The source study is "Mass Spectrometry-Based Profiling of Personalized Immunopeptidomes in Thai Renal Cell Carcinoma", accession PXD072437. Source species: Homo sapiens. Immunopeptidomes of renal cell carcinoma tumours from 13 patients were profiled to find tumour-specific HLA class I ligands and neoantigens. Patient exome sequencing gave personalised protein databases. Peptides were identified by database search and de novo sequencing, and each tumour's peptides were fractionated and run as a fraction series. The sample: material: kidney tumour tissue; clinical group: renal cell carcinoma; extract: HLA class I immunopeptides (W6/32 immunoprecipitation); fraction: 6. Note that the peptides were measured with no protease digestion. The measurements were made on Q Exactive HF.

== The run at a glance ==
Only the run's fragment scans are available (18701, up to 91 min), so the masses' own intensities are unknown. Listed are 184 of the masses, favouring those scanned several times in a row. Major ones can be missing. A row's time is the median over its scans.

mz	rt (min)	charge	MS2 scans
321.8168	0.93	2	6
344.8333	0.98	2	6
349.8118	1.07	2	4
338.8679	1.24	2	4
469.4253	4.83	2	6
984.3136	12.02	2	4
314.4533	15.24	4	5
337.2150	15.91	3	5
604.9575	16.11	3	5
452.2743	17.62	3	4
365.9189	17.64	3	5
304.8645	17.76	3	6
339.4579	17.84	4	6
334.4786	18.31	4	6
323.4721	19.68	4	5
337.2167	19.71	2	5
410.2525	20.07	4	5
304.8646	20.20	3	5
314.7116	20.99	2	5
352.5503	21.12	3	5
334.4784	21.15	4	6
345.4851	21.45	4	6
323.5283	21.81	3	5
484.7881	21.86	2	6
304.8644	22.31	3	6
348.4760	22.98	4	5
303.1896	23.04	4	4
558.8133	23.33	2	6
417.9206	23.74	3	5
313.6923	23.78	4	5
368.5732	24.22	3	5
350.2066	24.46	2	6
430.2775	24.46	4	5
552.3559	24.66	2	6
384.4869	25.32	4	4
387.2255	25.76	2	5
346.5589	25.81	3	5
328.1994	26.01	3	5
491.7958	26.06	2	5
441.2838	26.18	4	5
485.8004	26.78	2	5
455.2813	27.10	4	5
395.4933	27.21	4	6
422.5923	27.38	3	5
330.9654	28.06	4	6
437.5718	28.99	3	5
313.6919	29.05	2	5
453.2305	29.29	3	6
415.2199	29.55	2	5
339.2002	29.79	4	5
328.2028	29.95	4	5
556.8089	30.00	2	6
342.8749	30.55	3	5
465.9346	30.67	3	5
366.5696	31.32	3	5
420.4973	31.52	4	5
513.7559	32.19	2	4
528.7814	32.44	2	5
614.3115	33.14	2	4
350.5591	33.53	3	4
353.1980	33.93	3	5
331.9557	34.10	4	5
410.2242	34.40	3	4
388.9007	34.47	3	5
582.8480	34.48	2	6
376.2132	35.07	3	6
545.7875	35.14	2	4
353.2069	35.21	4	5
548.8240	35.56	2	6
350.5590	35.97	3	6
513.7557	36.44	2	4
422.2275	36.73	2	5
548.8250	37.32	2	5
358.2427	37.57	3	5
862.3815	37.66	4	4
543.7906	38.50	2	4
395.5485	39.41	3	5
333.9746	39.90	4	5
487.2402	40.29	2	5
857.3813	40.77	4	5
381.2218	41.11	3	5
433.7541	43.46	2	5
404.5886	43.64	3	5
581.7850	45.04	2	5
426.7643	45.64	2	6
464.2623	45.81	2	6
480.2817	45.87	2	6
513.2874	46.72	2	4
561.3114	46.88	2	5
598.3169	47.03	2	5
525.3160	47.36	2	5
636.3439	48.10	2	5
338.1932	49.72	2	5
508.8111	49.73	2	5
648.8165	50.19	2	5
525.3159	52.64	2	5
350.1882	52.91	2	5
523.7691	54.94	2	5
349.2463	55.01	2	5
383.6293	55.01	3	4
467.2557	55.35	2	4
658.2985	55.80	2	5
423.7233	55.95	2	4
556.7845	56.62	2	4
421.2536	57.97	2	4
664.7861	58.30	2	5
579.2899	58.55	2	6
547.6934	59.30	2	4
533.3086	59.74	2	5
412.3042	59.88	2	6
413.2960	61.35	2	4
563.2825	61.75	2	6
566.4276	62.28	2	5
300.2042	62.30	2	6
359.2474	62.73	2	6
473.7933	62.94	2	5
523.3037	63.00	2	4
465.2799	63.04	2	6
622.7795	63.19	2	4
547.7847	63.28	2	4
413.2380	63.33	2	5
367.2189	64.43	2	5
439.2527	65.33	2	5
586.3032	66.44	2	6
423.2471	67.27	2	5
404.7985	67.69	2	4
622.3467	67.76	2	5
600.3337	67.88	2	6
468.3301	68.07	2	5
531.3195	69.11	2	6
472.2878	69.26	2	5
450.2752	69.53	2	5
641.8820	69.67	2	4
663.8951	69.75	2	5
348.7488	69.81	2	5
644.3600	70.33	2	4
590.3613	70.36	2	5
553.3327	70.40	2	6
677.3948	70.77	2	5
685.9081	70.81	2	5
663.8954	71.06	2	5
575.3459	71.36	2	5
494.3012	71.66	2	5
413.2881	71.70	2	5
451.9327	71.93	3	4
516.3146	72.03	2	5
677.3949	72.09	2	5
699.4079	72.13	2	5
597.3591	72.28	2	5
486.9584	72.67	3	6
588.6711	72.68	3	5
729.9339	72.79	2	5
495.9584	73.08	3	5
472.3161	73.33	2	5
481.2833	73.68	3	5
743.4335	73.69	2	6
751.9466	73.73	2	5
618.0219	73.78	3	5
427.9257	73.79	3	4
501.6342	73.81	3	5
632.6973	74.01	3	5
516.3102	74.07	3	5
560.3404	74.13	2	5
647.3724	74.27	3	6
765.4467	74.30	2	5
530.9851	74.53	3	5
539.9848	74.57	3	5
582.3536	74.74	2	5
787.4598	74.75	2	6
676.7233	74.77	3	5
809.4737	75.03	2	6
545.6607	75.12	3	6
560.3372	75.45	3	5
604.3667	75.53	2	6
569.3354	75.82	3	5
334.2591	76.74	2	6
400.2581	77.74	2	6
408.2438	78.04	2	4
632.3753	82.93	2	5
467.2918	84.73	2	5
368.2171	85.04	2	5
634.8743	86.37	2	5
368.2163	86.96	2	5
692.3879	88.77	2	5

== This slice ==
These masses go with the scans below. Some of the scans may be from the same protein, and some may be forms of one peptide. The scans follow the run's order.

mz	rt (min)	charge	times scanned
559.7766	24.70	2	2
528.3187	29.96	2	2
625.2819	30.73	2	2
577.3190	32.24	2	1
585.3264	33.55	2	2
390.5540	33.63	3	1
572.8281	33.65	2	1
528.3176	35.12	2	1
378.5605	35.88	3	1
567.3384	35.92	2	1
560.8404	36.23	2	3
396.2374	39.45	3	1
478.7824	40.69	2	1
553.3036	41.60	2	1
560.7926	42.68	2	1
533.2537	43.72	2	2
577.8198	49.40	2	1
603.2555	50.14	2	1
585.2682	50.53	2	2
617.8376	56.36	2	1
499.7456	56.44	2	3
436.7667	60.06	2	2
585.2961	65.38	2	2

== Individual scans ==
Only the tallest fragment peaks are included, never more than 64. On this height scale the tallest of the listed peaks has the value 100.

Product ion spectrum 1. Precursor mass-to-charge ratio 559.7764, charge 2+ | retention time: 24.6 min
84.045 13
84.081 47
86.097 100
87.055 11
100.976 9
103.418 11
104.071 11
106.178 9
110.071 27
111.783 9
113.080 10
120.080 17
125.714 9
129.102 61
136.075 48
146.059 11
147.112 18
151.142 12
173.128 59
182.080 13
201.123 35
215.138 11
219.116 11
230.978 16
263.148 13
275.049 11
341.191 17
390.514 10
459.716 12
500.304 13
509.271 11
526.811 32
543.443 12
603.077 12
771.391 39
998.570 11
Fragment matches: 86.097 immonium L/I | 129.102 y1-H2O | 173.128 a2 | 84.081 immonium K-NH3 | 771.391 y6 | 201.123 b2 | 110.071 immonium H | 147.112 y1 | 120.080 immonium F | 341.191 y3 | 459.716 y7++
Rank 1: SLM[+15.9949]PWFHGK (prob. 98%)
Source protein: Megakaryocyte-associated tyrosine-protein kinase (MATK, P42679) (or a close relative)

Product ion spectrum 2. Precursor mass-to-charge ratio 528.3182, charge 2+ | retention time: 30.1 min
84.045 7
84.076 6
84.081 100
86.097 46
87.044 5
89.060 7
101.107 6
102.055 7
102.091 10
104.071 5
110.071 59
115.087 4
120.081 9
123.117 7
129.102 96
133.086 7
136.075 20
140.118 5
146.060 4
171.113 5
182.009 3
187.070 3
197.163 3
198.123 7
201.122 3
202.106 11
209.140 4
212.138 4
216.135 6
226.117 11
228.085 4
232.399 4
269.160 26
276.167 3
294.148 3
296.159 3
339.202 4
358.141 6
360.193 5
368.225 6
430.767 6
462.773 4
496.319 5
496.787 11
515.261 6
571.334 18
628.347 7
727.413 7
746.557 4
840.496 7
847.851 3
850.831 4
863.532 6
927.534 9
Fragment matches: 84.081 immonium K-NH3 | 110.071 immonium H | 86.097 immonium L/I | 269.160 y2 | 927.534 y8 | 727.413 y6 | 840.496 y7 | 198.123 b2-H2O | 628.347 y5 | 368.225 y3 | 101.107 a1 | 216.135 b2 | 863.532 y8-CH4SO | 515.261 y4 | 360.193 int. VIM[+15.9949] | 496.319 p-CH4SO++ | 462.773 b8++
Rank 1: KSIVIM[+15.9949]VHI (prob. 99%)
Source protein: Phosducin-like protein (PDCL, Q13371)

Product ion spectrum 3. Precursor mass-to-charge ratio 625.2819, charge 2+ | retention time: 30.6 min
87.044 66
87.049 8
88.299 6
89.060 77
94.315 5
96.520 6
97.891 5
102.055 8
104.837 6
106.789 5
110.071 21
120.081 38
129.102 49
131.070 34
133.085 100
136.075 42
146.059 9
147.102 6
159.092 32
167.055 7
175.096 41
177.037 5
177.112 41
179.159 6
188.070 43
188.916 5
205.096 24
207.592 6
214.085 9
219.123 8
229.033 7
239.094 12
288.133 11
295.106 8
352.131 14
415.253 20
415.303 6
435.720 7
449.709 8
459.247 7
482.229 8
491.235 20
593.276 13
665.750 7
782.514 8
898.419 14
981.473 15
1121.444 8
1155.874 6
Fragment matches: 136.075 immonium Y | 120.081 immonium F | 159.092 immonium W | 205.096 y1 | 352.131 y2 | 898.419 b7 | 593.276 p-CH4SO++ | 288.133 y2-CH4SO | 1121.444 y8 | 102.055 immonium E | 449.709 b7++ | 459.247 b4
Rank 1: KSKDYEFM[+15.9949]W (prob. 99%)
Source protein: Creatine kinase B-type (CKB, P12277)

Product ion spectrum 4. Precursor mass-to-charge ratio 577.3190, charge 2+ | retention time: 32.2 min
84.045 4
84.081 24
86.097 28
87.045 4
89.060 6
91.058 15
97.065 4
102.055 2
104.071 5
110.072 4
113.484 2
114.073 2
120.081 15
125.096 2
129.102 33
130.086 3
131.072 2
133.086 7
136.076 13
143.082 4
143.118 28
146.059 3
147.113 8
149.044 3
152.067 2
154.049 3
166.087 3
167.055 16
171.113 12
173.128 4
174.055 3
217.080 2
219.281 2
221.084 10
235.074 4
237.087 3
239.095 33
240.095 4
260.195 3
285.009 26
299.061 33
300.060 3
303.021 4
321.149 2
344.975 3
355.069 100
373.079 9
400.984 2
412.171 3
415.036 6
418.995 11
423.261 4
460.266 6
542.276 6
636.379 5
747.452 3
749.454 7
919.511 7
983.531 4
Fragment matches: 129.102 y1-H2O | 86.097 immonium L/I | 143.118 a2 | 84.081 immonium K-NH3 | 136.076 immonium Y | 171.113 b2 | 147.113 y1 | 749.454 y6 | 636.379 y5 | 423.261 y3 | 983.531 y8 | 260.195 y2 | 130.086 y1-NH3
Rank 1: AVSM[+15.9949]LNVYLK (prob. 99%)
Source protein: Cytochrome c oxidase subunit 6A1, mitochondrial (COX6A1, P12074)

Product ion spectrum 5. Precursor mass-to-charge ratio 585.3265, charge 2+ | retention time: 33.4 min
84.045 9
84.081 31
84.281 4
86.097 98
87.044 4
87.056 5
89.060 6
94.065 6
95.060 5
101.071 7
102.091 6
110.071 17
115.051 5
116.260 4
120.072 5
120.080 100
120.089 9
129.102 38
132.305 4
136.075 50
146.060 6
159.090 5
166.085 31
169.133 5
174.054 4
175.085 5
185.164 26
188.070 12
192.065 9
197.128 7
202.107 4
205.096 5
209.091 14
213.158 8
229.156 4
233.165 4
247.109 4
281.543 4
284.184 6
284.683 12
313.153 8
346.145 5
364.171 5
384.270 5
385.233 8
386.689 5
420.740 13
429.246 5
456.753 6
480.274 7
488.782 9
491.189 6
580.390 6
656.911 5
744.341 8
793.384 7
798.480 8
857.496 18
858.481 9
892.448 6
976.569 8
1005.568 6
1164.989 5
Fragment matches: 120.080 immonium F | 136.075 immonium Y | 166.085 y1 | 84.081 immonium K-NH3 | 857.496 b7 | 420.740 b7-NH3++ | 313.153 y2 | 580.390 b5 | 384.270 b3 | 429.246 b7++ | 87.056 immonium N
Rank 1: KVRPVYNFF (prob. 98%)
Source protein: Microprocessor complex subunit DGCR8 (DGCR8, Q8WYQ5)

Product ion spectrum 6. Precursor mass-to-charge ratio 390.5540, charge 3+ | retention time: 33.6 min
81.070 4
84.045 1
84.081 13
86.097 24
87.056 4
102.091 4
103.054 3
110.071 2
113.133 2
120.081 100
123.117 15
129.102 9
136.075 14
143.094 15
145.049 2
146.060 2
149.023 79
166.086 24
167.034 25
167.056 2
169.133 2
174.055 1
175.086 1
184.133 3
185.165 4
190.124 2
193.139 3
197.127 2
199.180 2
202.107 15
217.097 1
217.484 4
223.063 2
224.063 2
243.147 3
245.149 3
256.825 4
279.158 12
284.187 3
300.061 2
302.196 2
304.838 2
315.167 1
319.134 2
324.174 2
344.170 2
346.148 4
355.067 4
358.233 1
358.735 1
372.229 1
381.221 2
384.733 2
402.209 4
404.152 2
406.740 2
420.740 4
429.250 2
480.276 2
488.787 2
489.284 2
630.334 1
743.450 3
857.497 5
The same neutral mass as scan 5, at another charge and at about the same time. Shared peaks include that scan's b7, b7++ and y1.
Fragment matches: 120.081 immonium F | 166.086 y1 | 136.075 immonium Y | 84.081 immonium K-NH3 | 857.497 b7 | 87.056 immonium N | 420.740 b7-NH3++ | 743.450 b6 | 429.250 b7++ | 372.229 b6++
Rank 1: KVRPVYNFF (prob. 85%)
Source protein: Microprocessor complex subunit DGCR8 (DGCR8, Q8WYQ5)

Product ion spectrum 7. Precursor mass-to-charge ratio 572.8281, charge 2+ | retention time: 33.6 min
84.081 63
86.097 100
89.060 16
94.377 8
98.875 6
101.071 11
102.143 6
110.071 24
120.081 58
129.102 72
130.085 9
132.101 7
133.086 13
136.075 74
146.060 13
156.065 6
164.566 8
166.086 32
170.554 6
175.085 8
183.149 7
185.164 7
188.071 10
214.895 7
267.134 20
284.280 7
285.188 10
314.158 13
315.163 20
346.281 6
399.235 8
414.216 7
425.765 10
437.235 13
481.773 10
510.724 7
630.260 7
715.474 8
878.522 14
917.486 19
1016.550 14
Fragment matches: 86.097 immonium L/I | 136.075 immonium Y | 84.081 immonium K-NH3 | 120.081 immonium F | 166.086 y1 | 267.134 y2 | 917.486 y7 | 1016.550 y8 | 878.522 b7 | 481.773 b8-NH3++
Rank 1: KVFRALYTF (prob. 99%)
Source protein: Osteoclast-stimulating factor 1 (OSTF1, Q92882)

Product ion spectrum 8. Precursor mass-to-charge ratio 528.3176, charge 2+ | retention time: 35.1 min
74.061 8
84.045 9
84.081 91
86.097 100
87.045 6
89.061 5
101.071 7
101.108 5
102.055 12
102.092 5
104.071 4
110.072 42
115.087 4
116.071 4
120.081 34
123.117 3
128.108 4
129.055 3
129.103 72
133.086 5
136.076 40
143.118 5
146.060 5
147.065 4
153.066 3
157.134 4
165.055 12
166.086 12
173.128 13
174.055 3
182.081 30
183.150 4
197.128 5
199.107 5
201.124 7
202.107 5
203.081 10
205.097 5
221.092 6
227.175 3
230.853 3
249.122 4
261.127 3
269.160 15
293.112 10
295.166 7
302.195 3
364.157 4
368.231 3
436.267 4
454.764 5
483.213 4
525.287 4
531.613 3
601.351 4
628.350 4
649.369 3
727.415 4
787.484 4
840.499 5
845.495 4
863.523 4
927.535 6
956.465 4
Same precursor as scan 2, but 5 min later. Shared peaks include scan 2's y2, y3, y5, y6, y7 and y8.
Fragment matches: 86.097 immonium L/I | 84.081 immonium K-NH3 | 110.072 immonium H | 269.160 y2 | 927.535 y8 | 840.499 y7 | 199.107 b2-NH3 | 101.108 a1 | 628.350 y5 | 787.484 b7 | 727.415 y6 | 368.231 y3
Rank 1: KSIVIM[+15.9949]VHI (prob. 99%)
Source protein: Phosducin-like protein (PDCL, Q13371)

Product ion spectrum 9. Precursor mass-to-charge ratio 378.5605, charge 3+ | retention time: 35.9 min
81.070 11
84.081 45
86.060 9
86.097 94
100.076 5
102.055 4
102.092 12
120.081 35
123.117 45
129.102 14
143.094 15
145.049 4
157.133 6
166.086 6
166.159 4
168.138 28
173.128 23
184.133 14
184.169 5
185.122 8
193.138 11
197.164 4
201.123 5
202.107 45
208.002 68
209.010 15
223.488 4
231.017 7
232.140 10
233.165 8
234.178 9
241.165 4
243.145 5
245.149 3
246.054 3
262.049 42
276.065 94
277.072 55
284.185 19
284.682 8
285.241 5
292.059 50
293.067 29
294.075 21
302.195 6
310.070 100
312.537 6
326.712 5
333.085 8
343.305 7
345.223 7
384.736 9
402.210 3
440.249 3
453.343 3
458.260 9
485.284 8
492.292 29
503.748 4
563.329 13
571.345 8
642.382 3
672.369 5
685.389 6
Fragment matches: 86.097 immonium L/I | 84.081 immonium K-NH3 | 120.081 immonium F | 492.292 y4 | 563.329 y5 | 458.260 b4 | 571.345 b5 | 166.086 y1 | 102.055 immonium E | 440.249 b4-H2O | 642.382 b6
Rank 1: KSLELAIGRF (prob. 90%)
Source protein: Cytoplasmic FMR1-interacting protein 1 (CYFIP1, Q7L576)

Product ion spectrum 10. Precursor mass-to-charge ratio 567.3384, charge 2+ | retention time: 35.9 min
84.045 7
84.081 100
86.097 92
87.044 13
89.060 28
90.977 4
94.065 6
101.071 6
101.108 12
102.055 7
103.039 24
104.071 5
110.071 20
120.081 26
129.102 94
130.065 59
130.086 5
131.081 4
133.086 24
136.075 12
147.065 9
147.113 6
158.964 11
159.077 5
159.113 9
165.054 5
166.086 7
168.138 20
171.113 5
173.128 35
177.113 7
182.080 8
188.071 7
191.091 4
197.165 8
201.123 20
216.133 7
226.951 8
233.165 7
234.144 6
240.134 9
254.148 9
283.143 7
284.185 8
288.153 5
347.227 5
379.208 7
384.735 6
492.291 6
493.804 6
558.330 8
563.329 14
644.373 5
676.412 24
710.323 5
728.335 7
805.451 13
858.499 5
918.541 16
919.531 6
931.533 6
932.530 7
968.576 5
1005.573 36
The same neutral mass as scan 9, at another charge and at about the same time. The peaks in common include that scan's y1, y4 and y5.
Fragment matches: 84.081 immonium K-NH3 | 86.097 immonium L/I | 1005.573 y9 | 120.081 immonium F | 676.412 y6 | 918.541 y8 | 563.329 y5 | 805.451 y7 | 101.108 a1 | 558.330 p-H2O++ | 216.133 b2 | 84.045 immonium E-H2O | 379.208 y3 | 166.086 y1 | 102.055 immonium E | 492.291 y4 | 968.576 b9
Rank 1: KSLELAIGRF (prob. 99%)
Source protein: Cytoplasmic FMR1-interacting protein 1 (CYFIP1, Q7L576)

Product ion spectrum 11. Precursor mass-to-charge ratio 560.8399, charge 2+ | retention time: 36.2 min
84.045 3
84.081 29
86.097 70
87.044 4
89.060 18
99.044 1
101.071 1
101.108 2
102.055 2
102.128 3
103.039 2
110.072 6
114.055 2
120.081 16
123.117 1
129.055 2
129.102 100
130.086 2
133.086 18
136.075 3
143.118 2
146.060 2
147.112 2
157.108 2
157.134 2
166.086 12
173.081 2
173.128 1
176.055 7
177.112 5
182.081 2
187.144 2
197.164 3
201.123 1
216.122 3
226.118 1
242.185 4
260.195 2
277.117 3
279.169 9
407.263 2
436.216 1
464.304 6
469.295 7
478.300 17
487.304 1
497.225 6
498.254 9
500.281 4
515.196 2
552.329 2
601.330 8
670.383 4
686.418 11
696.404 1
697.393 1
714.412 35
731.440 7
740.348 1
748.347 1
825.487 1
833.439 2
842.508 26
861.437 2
Fragment matches: 86.097 immonium L/I | 714.412 b6 | 84.081 immonium K-NH3 | 842.508 b7 | 478.300 b8++ | 120.081 immonium F | 166.086 y1 | 686.418 a6 | 279.169 y2 | 601.330 b5 | 469.295 b8-H2O++ | 500.281 b4 | 242.185 int. LK | 84.045 immonium E-H2O | 407.263 y3 | 102.055 immonium E | 101.108 immonium K | 552.329 p-NH3++ | 696.404 b6-H2O | 697.393 b6-NH3 | 825.487 b7-NH3
Rank 1: RTLETLKIF (prob. 99%)
Source protein: Thioredoxin domain-containing protein 15 (TXNDC15, Q96J42)

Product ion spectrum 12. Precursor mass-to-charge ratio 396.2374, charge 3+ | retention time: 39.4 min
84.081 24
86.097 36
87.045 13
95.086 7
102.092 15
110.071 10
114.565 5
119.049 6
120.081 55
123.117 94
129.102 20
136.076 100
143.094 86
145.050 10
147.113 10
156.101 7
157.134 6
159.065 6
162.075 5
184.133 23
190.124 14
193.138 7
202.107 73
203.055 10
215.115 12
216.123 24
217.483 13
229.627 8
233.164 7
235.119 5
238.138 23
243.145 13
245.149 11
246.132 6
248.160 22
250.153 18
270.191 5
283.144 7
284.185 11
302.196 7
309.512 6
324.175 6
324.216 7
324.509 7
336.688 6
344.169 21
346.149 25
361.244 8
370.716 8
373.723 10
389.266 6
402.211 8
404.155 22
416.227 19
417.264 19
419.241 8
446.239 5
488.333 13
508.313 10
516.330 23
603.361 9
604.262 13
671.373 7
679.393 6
Fragment matches: 136.076 immonium Y | 120.081 immonium F | 86.097 immonium L/I | 84.081 immonium K-NH3 | 516.330 b4 | 248.160 y2 | 129.102 y1-H2O | 417.264 b3 | 250.153 b4-NH3++ | 488.333 a4 | 147.113 y1 | 508.313 y4 | 361.244 y3 | 671.373 y5 | 389.266 a3 | 679.393 b5 | 270.191 b2
Rank 1: RIFVYFITK (prob. 99%)
Source protein: E3 ubiquitin-protein ligase RNF213 (RNF213, Q63HN8)

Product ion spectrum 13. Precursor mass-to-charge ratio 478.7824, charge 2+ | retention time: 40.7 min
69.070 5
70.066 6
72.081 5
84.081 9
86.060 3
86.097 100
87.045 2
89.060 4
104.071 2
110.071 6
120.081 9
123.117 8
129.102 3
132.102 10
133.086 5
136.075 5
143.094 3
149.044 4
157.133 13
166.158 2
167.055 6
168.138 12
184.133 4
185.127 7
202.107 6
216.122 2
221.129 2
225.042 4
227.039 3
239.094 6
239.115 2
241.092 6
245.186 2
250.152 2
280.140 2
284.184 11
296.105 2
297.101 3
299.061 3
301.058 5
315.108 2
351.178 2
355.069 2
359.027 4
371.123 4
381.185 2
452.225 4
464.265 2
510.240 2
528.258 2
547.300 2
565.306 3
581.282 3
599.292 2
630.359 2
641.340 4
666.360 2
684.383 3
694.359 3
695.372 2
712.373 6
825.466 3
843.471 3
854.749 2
Fragment matches: 86.097 immonium L/I | 157.133 a2 | 132.102 y1 | 120.081 immonium F | 185.127 b2 | 712.373 b7 | 110.071 immonium H | 565.306 b6 | 825.466 b8 | 843.471 y8 | 694.359 b7-H2O | 684.383 a7 | 280.140 int. AAH | 381.185 int. AAHT | 245.186 y2 | 239.115 int. HT | 351.178 int. AAAH | 630.359 y5 | 547.300 b6-H2O | 464.265 b5
Rank 1: IAAAHTFLL (prob. 98%)
Source protein: Cartilage-associated protein (CRTAP, O75718)

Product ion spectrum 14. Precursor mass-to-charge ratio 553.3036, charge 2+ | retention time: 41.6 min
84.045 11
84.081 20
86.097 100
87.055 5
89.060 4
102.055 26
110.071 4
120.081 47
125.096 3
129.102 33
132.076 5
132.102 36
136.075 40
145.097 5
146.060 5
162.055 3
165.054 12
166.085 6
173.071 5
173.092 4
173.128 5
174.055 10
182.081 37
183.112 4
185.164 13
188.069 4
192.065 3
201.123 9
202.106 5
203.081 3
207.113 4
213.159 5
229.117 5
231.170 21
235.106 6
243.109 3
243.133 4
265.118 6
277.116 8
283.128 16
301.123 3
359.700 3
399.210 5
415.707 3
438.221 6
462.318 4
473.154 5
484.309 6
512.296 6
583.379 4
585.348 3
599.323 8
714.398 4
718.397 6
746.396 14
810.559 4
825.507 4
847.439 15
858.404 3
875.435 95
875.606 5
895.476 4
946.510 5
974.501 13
Fragment matches: 86.097 immonium L/I | 875.435 b7 | 120.081 immonium F | 132.102 y1 | 102.055 immonium E | 231.170 y2 | 847.439 a7 | 746.396 b6 | 974.501 b8 | 84.045 immonium E-H2O | 201.123 int. IS | 277.116 int. FE | 599.323 b5 | 235.106 int. SF | 512.296 b4 | 438.221 b7++ | 718.397 a6 | 213.159 y2-H2O | 229.117 int. EV | 399.210 b3 | 173.128 int. IS-CO | 87.055 a1 | 946.510 a8 | 207.113 int. SF-CO | 183.112 int. IS-H2O | 858.404 b7-NH3 | 243.109 b2
Rank 1: NQRISFEVL (prob. 99%)
Source protein: 2'-5'-oligoadenylate synthase 2 (OAS2, P29728)

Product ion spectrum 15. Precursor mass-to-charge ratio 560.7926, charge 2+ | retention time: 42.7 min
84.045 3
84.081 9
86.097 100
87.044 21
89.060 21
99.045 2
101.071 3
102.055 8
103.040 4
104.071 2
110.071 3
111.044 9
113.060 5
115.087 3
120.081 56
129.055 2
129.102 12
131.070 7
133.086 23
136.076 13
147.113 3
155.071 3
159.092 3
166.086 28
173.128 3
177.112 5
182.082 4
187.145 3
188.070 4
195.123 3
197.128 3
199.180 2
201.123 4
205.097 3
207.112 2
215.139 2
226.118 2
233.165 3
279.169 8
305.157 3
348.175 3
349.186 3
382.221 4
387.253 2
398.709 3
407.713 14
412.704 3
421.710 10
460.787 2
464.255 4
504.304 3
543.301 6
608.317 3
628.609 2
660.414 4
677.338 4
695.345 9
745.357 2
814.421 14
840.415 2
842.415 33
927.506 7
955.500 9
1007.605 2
Fragment matches: 86.097 immonium L/I | 120.081 immonium F | 842.415 b7 | 166.086 y1 | 814.421 a7 | 421.710 b7++ | 695.345 b6 | 955.500 b8 | 102.055 immonium E | 279.169 y2 | 927.506 a8 | 677.338 b6-H2O | 382.221 b3 | 412.704 b7-H2O++ | 608.317 b5 | 84.045 immonium E-H2O | 101.071 immonium Q | 348.175 b6++ | 226.118 b2
Rank 1: PQRPESFLF (prob. 99%)
Source protein: DISP complex protein LRCH3 (LRCH3, Q96II8)

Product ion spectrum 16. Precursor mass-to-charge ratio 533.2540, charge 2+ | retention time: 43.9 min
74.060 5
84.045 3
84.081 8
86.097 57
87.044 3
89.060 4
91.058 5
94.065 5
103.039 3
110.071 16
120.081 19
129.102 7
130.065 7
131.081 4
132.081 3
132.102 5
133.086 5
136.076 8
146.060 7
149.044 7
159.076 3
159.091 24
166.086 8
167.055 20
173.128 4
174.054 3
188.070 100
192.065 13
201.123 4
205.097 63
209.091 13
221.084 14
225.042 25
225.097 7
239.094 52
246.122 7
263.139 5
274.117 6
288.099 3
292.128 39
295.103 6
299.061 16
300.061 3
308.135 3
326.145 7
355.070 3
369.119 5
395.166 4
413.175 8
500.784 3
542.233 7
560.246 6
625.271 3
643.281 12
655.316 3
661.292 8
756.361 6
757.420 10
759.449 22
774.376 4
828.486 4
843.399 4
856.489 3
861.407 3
Fragment matches: 205.097 y1 | 86.097 immonium L/I | 292.128 y2 | 159.091 immonium W | 120.081 immonium F | 110.071 immonium H | 643.281 b6-H2O | 413.175 b4 | 661.292 b6 | 326.145 b3 | 542.233 b5-H2O | 225.097 int. SH | 274.117 y2-H2O | 756.361 b7-H2O | 560.246 b5 | 74.060 a1 | 201.123 int. LS | 395.166 b4-H2O | 173.128 int. LS-CO | 843.399 b8-H2O | 774.376 b7 | 308.135 b3-H2O | 861.407 b8
Rank 1: TSHSFTLSW (prob. 99%)
Source protein: Oncostatin-M-specific receptor subunit beta (OSMR, Q99650)

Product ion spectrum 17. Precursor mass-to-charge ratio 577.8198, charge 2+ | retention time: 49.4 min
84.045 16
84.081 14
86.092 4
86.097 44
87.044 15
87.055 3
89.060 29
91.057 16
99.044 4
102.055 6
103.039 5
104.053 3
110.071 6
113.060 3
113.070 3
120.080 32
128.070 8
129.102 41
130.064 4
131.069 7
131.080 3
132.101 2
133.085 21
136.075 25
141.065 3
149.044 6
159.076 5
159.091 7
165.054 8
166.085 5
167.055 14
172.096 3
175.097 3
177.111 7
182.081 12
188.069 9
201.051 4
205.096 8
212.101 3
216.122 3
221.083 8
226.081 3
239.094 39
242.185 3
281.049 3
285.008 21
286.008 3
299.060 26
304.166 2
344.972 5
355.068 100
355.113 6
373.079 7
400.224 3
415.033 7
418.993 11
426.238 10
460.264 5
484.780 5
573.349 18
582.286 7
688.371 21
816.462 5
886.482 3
Fragment matches: 86.097 immonium L/I | 688.371 y5 | 573.349 y4 | 84.045 a1 | 84.081 immonium K-NH3 | 426.238 b7++ | 205.096 y1 | 582.286 b5 | 159.091 immonium W | 460.264 y3 | 816.462 y6 | 87.055 immonium N | 226.081 b2 | 400.224 y6-NH3++ | 304.166 y2
Rank 1: [-17.0265]-QNLKDLRVW (prob. 99%)
Source protein: 6-phosphofructo-2-kinase/fructose-2,6-bisphosphatase 3 (PFKFB3, Q16875)

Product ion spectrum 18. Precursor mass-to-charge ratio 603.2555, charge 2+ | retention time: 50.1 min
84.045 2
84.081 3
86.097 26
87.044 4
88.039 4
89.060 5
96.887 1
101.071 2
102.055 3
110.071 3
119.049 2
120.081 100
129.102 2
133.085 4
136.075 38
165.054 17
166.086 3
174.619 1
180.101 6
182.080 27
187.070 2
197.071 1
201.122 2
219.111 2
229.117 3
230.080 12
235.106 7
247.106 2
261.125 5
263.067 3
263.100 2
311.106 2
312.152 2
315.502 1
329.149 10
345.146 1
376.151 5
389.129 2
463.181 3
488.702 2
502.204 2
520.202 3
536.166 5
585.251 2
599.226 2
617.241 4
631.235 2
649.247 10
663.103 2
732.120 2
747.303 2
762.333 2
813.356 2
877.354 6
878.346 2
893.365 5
Fragment matches: 120.081 immonium F | 136.075 immonium Y | 182.080 y1 | 86.097 immonium L/I | 329.149 y2 | 649.247 b6 | 235.106 int. DF-CO | 877.354 b8 | 376.151 b3 | 261.125 b2 | 88.039 immonium D | 102.055 immonium E | 463.181 b4 | 229.117 int. LD | 520.202 b5 | 263.067 int. M[+15.9949]D | 762.333 b7 | 263.100 int. DF | 813.356 b8-CH4SO | 585.251 b6-CH4SO | 84.045 immonium E-H2O | 389.129 int. DSGE | 201.122 int. LD-CO | 631.235 b6-H2O | 312.152 b3-CH4SO | 187.070 int. GE
Rank 1: IM[+15.9949]DSGELDFY (prob. 99%)
Source protein: Glucocorticoid modulatory element-binding protein 2 (GMEB2, Q9UKD1)

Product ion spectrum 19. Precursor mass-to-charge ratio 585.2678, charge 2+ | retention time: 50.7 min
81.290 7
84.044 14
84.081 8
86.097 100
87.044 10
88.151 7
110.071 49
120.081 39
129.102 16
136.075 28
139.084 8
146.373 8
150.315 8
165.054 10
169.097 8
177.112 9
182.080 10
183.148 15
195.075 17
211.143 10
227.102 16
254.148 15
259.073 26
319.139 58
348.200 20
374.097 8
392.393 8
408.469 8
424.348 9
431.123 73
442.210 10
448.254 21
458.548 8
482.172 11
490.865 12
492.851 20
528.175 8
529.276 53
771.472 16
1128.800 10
Fragment matches: 86.097 immonium L/I | 431.123 b4 | 319.139 y2 | 529.276 y4 | 110.071 immonium H | 136.075 immonium Y | 259.073 b2 | 348.200 int. PLH | 195.075 b2-CH4SO | 183.148 int. PL-CO | 84.044 a1 | 182.080 y1 | 211.143 int. PL | 374.097 b3 | 528.175 b5
Rank 1: [-17.0265]-QM[+15.9949]DGPLPLHY (prob. 99%)
Source protein: Sestrin-1 (SESN1, Q9Y6P5)

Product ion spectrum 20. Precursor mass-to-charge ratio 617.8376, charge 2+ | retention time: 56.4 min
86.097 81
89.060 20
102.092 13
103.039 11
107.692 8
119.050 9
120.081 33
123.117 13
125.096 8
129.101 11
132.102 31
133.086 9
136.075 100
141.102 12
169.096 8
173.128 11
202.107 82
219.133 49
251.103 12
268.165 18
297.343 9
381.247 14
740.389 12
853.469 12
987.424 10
Fragment matches: 136.075 immonium Y | 86.097 immonium L/I | 219.133 y2 | 132.102 y1 | 268.165 b3 | 381.247 b4 | 740.389 b8 | 141.102 a2 | 251.103 int. YS | 853.469 b9 | 169.096 b2
Rank 1: PAVLQSSGLYSL (prob. 99%)
Source protein: Immunoglobulin gamma-1 heavy chain (P0DOX5) (or a close relative)

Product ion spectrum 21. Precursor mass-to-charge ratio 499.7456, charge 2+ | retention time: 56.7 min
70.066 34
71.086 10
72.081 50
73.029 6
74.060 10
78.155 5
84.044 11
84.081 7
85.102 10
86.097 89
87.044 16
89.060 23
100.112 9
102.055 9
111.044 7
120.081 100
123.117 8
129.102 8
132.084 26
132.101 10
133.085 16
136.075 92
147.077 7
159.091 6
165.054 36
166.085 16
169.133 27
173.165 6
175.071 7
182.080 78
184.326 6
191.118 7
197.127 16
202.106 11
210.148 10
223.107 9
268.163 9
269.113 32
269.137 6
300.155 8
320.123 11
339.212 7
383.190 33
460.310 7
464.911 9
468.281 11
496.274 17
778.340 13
Fragment matches: 120.081 immonium F | 136.075 immonium Y | 86.097 immonium L/I | 182.080 y1 | 72.081 immonium V | 70.066 immonium P | 383.190 b4 | 269.113 y2 | 169.133 a2 | 496.274 b5 | 197.127 b2 | 468.281 a5 | 268.163 b3 | 300.155 int. ADI | 175.071 int. SS | 147.077 int. SS-CO
Rank 1: PVADIFSSY (prob. 99%)
Source protein: Integrin alpha-IIb (ITGA2B, P08514)

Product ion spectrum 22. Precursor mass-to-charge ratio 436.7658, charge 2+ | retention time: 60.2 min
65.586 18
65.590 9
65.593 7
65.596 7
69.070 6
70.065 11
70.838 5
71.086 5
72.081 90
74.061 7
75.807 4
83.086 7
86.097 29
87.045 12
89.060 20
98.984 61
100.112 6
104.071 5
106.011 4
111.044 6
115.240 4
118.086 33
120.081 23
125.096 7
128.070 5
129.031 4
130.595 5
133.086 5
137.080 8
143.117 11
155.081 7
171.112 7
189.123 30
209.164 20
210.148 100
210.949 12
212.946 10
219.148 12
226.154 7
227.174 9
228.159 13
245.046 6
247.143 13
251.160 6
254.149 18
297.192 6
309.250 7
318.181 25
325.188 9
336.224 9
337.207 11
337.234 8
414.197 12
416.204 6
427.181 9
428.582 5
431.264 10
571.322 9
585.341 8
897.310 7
Fragment matches: 72.081 immonium V | 118.086 y1 | 189.123 y2 | 86.097 immonium L/I | 318.181 b3 | 120.081 immonium F | 254.149 int. PGV | 247.143 b2 | 219.148 a2 | 70.065 immonium P | 431.264 b4 | 325.188 int. PGVA | 585.341 b6 | 171.112 y2-H2O
Rank 1: FVALPGVAV (prob. 99%)
Source protein: Cytochrome c oxidase subunit 6A1, mitochondrial (COX6A1, P12074)

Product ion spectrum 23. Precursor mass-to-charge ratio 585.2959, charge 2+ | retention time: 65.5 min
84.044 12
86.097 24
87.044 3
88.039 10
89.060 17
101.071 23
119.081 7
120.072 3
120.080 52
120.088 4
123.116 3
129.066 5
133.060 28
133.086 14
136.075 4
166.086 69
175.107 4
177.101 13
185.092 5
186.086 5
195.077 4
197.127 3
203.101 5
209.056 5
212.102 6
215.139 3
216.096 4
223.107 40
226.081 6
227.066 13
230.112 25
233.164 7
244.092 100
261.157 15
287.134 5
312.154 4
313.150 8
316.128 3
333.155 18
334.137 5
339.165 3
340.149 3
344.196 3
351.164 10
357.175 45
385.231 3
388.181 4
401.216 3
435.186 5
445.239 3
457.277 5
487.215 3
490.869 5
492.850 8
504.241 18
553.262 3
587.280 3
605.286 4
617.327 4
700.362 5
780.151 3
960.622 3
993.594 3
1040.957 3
Fragment matches: 244.092 b2 | 166.086 y1 | 120.080 immonium F | 357.175 b3 | 223.107 y2 | 230.112 int. TQ | 86.097 immonium L/I | 101.071 immonium Q | 504.241 b4 | 333.155 y3-H2O | 261.157 int. IF | 227.066 b2-NH3 | 84.044 immonium Q-NH3 | 88.039 a1 | 351.164 y3 | 233.164 int. IF-CO | 226.081 b2-H2O | 212.102 int. TQ-H2O | 334.137 y3-NH3 | 435.186 y4-NH3 | 185.092 int. TT-H2O | 287.134 int. TQG | 186.086 int. QG | 700.362 b6-H2O | 203.101 int. TT | 216.096 a2 | 388.181 int. TTQG | 617.327 b5 | 175.107 int. TT-CO | 339.165 b3-H2O | 340.149 b3-NH3 | 215.139 int. LT | 553.262 y5 | 197.127 int. LT-H2O | 487.215 b4-NH3
Rank 1: DQIFLTTQGF (prob. 99%)
Source protein: SMC5-SMC6 complex localization factor protein 2 (SLF2, Q8IX21)

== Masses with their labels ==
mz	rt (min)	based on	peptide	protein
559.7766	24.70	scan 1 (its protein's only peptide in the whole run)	SLM[+15.9949]PWFHGK	MATK (or a close relative) (rests on one peptide)
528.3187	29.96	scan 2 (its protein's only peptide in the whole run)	KSIVIM[+15.9949]VHI	PDCL (rests on one peptide)
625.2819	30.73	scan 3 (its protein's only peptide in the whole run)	KSKDYEFM[+15.9949]W	CKB (rests on one peptide)
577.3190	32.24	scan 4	AVSM[+15.9949]LNVYLK	COX6A1
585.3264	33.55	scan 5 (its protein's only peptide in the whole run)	KVRPVYNFF	DGCR8 (rests on one peptide)
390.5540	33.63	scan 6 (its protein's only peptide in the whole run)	KVRPVYNFF	DGCR8 (rests on one peptide)
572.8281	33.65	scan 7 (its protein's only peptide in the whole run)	KVFRALYTF	OSTF1 (rests on one peptide)
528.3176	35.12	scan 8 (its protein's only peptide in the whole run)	KSIVIM[+15.9949]VHI	PDCL (rests on one peptide)
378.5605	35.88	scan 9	KSLELAIGRF	CYFIP1
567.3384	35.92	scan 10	KSLELAIGRF	CYFIP1
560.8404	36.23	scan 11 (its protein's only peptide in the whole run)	RTLETLKIF	TXNDC15 (rests on one peptide)
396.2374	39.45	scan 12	RIFVYFITK	RNF213
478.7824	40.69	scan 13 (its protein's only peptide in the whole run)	IAAAHTFLL	CRTAP (rests on one peptide)
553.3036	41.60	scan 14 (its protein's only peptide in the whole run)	NQRISFEVL	OAS2 (rests on one peptide)
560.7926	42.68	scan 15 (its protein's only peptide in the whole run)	PQRPESFLF	LRCH3 (rests on one peptide)
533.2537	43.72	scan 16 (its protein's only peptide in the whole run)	TSHSFTLSW	OSMR (rests on one peptide)
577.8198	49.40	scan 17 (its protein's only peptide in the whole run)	[-17.0265]-QNLKDLRVW	PFKFB3 (rests on one peptide)
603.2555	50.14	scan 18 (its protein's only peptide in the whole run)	IM[+15.9949]DSGELDFY	GMEB2 (rests on one peptide)
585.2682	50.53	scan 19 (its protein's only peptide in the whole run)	[-17.0265]-QM[+15.9949]DGPLPLHY	SESN1 (rests on one peptide)
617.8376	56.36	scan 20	PAVLQSSGLYSL	Immunoglobulin gamma-1 heavy chain (P0DOX5) (or a close relative)
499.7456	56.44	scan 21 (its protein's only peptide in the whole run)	PVADIFSSY	ITGA2B (rests on one peptide)
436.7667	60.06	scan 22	FVALPGVAV	COX6A1
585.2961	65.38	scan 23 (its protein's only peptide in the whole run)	DQIFLTTQGF	SLF2 (rests on one peptide)

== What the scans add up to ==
- Scans 4 and 22: 2 peptides of Cytochrome c oxidase subunit 6A1, mitochondrial (COX6A1, P12074). These scans cover residues 44-60 of its 109 residues.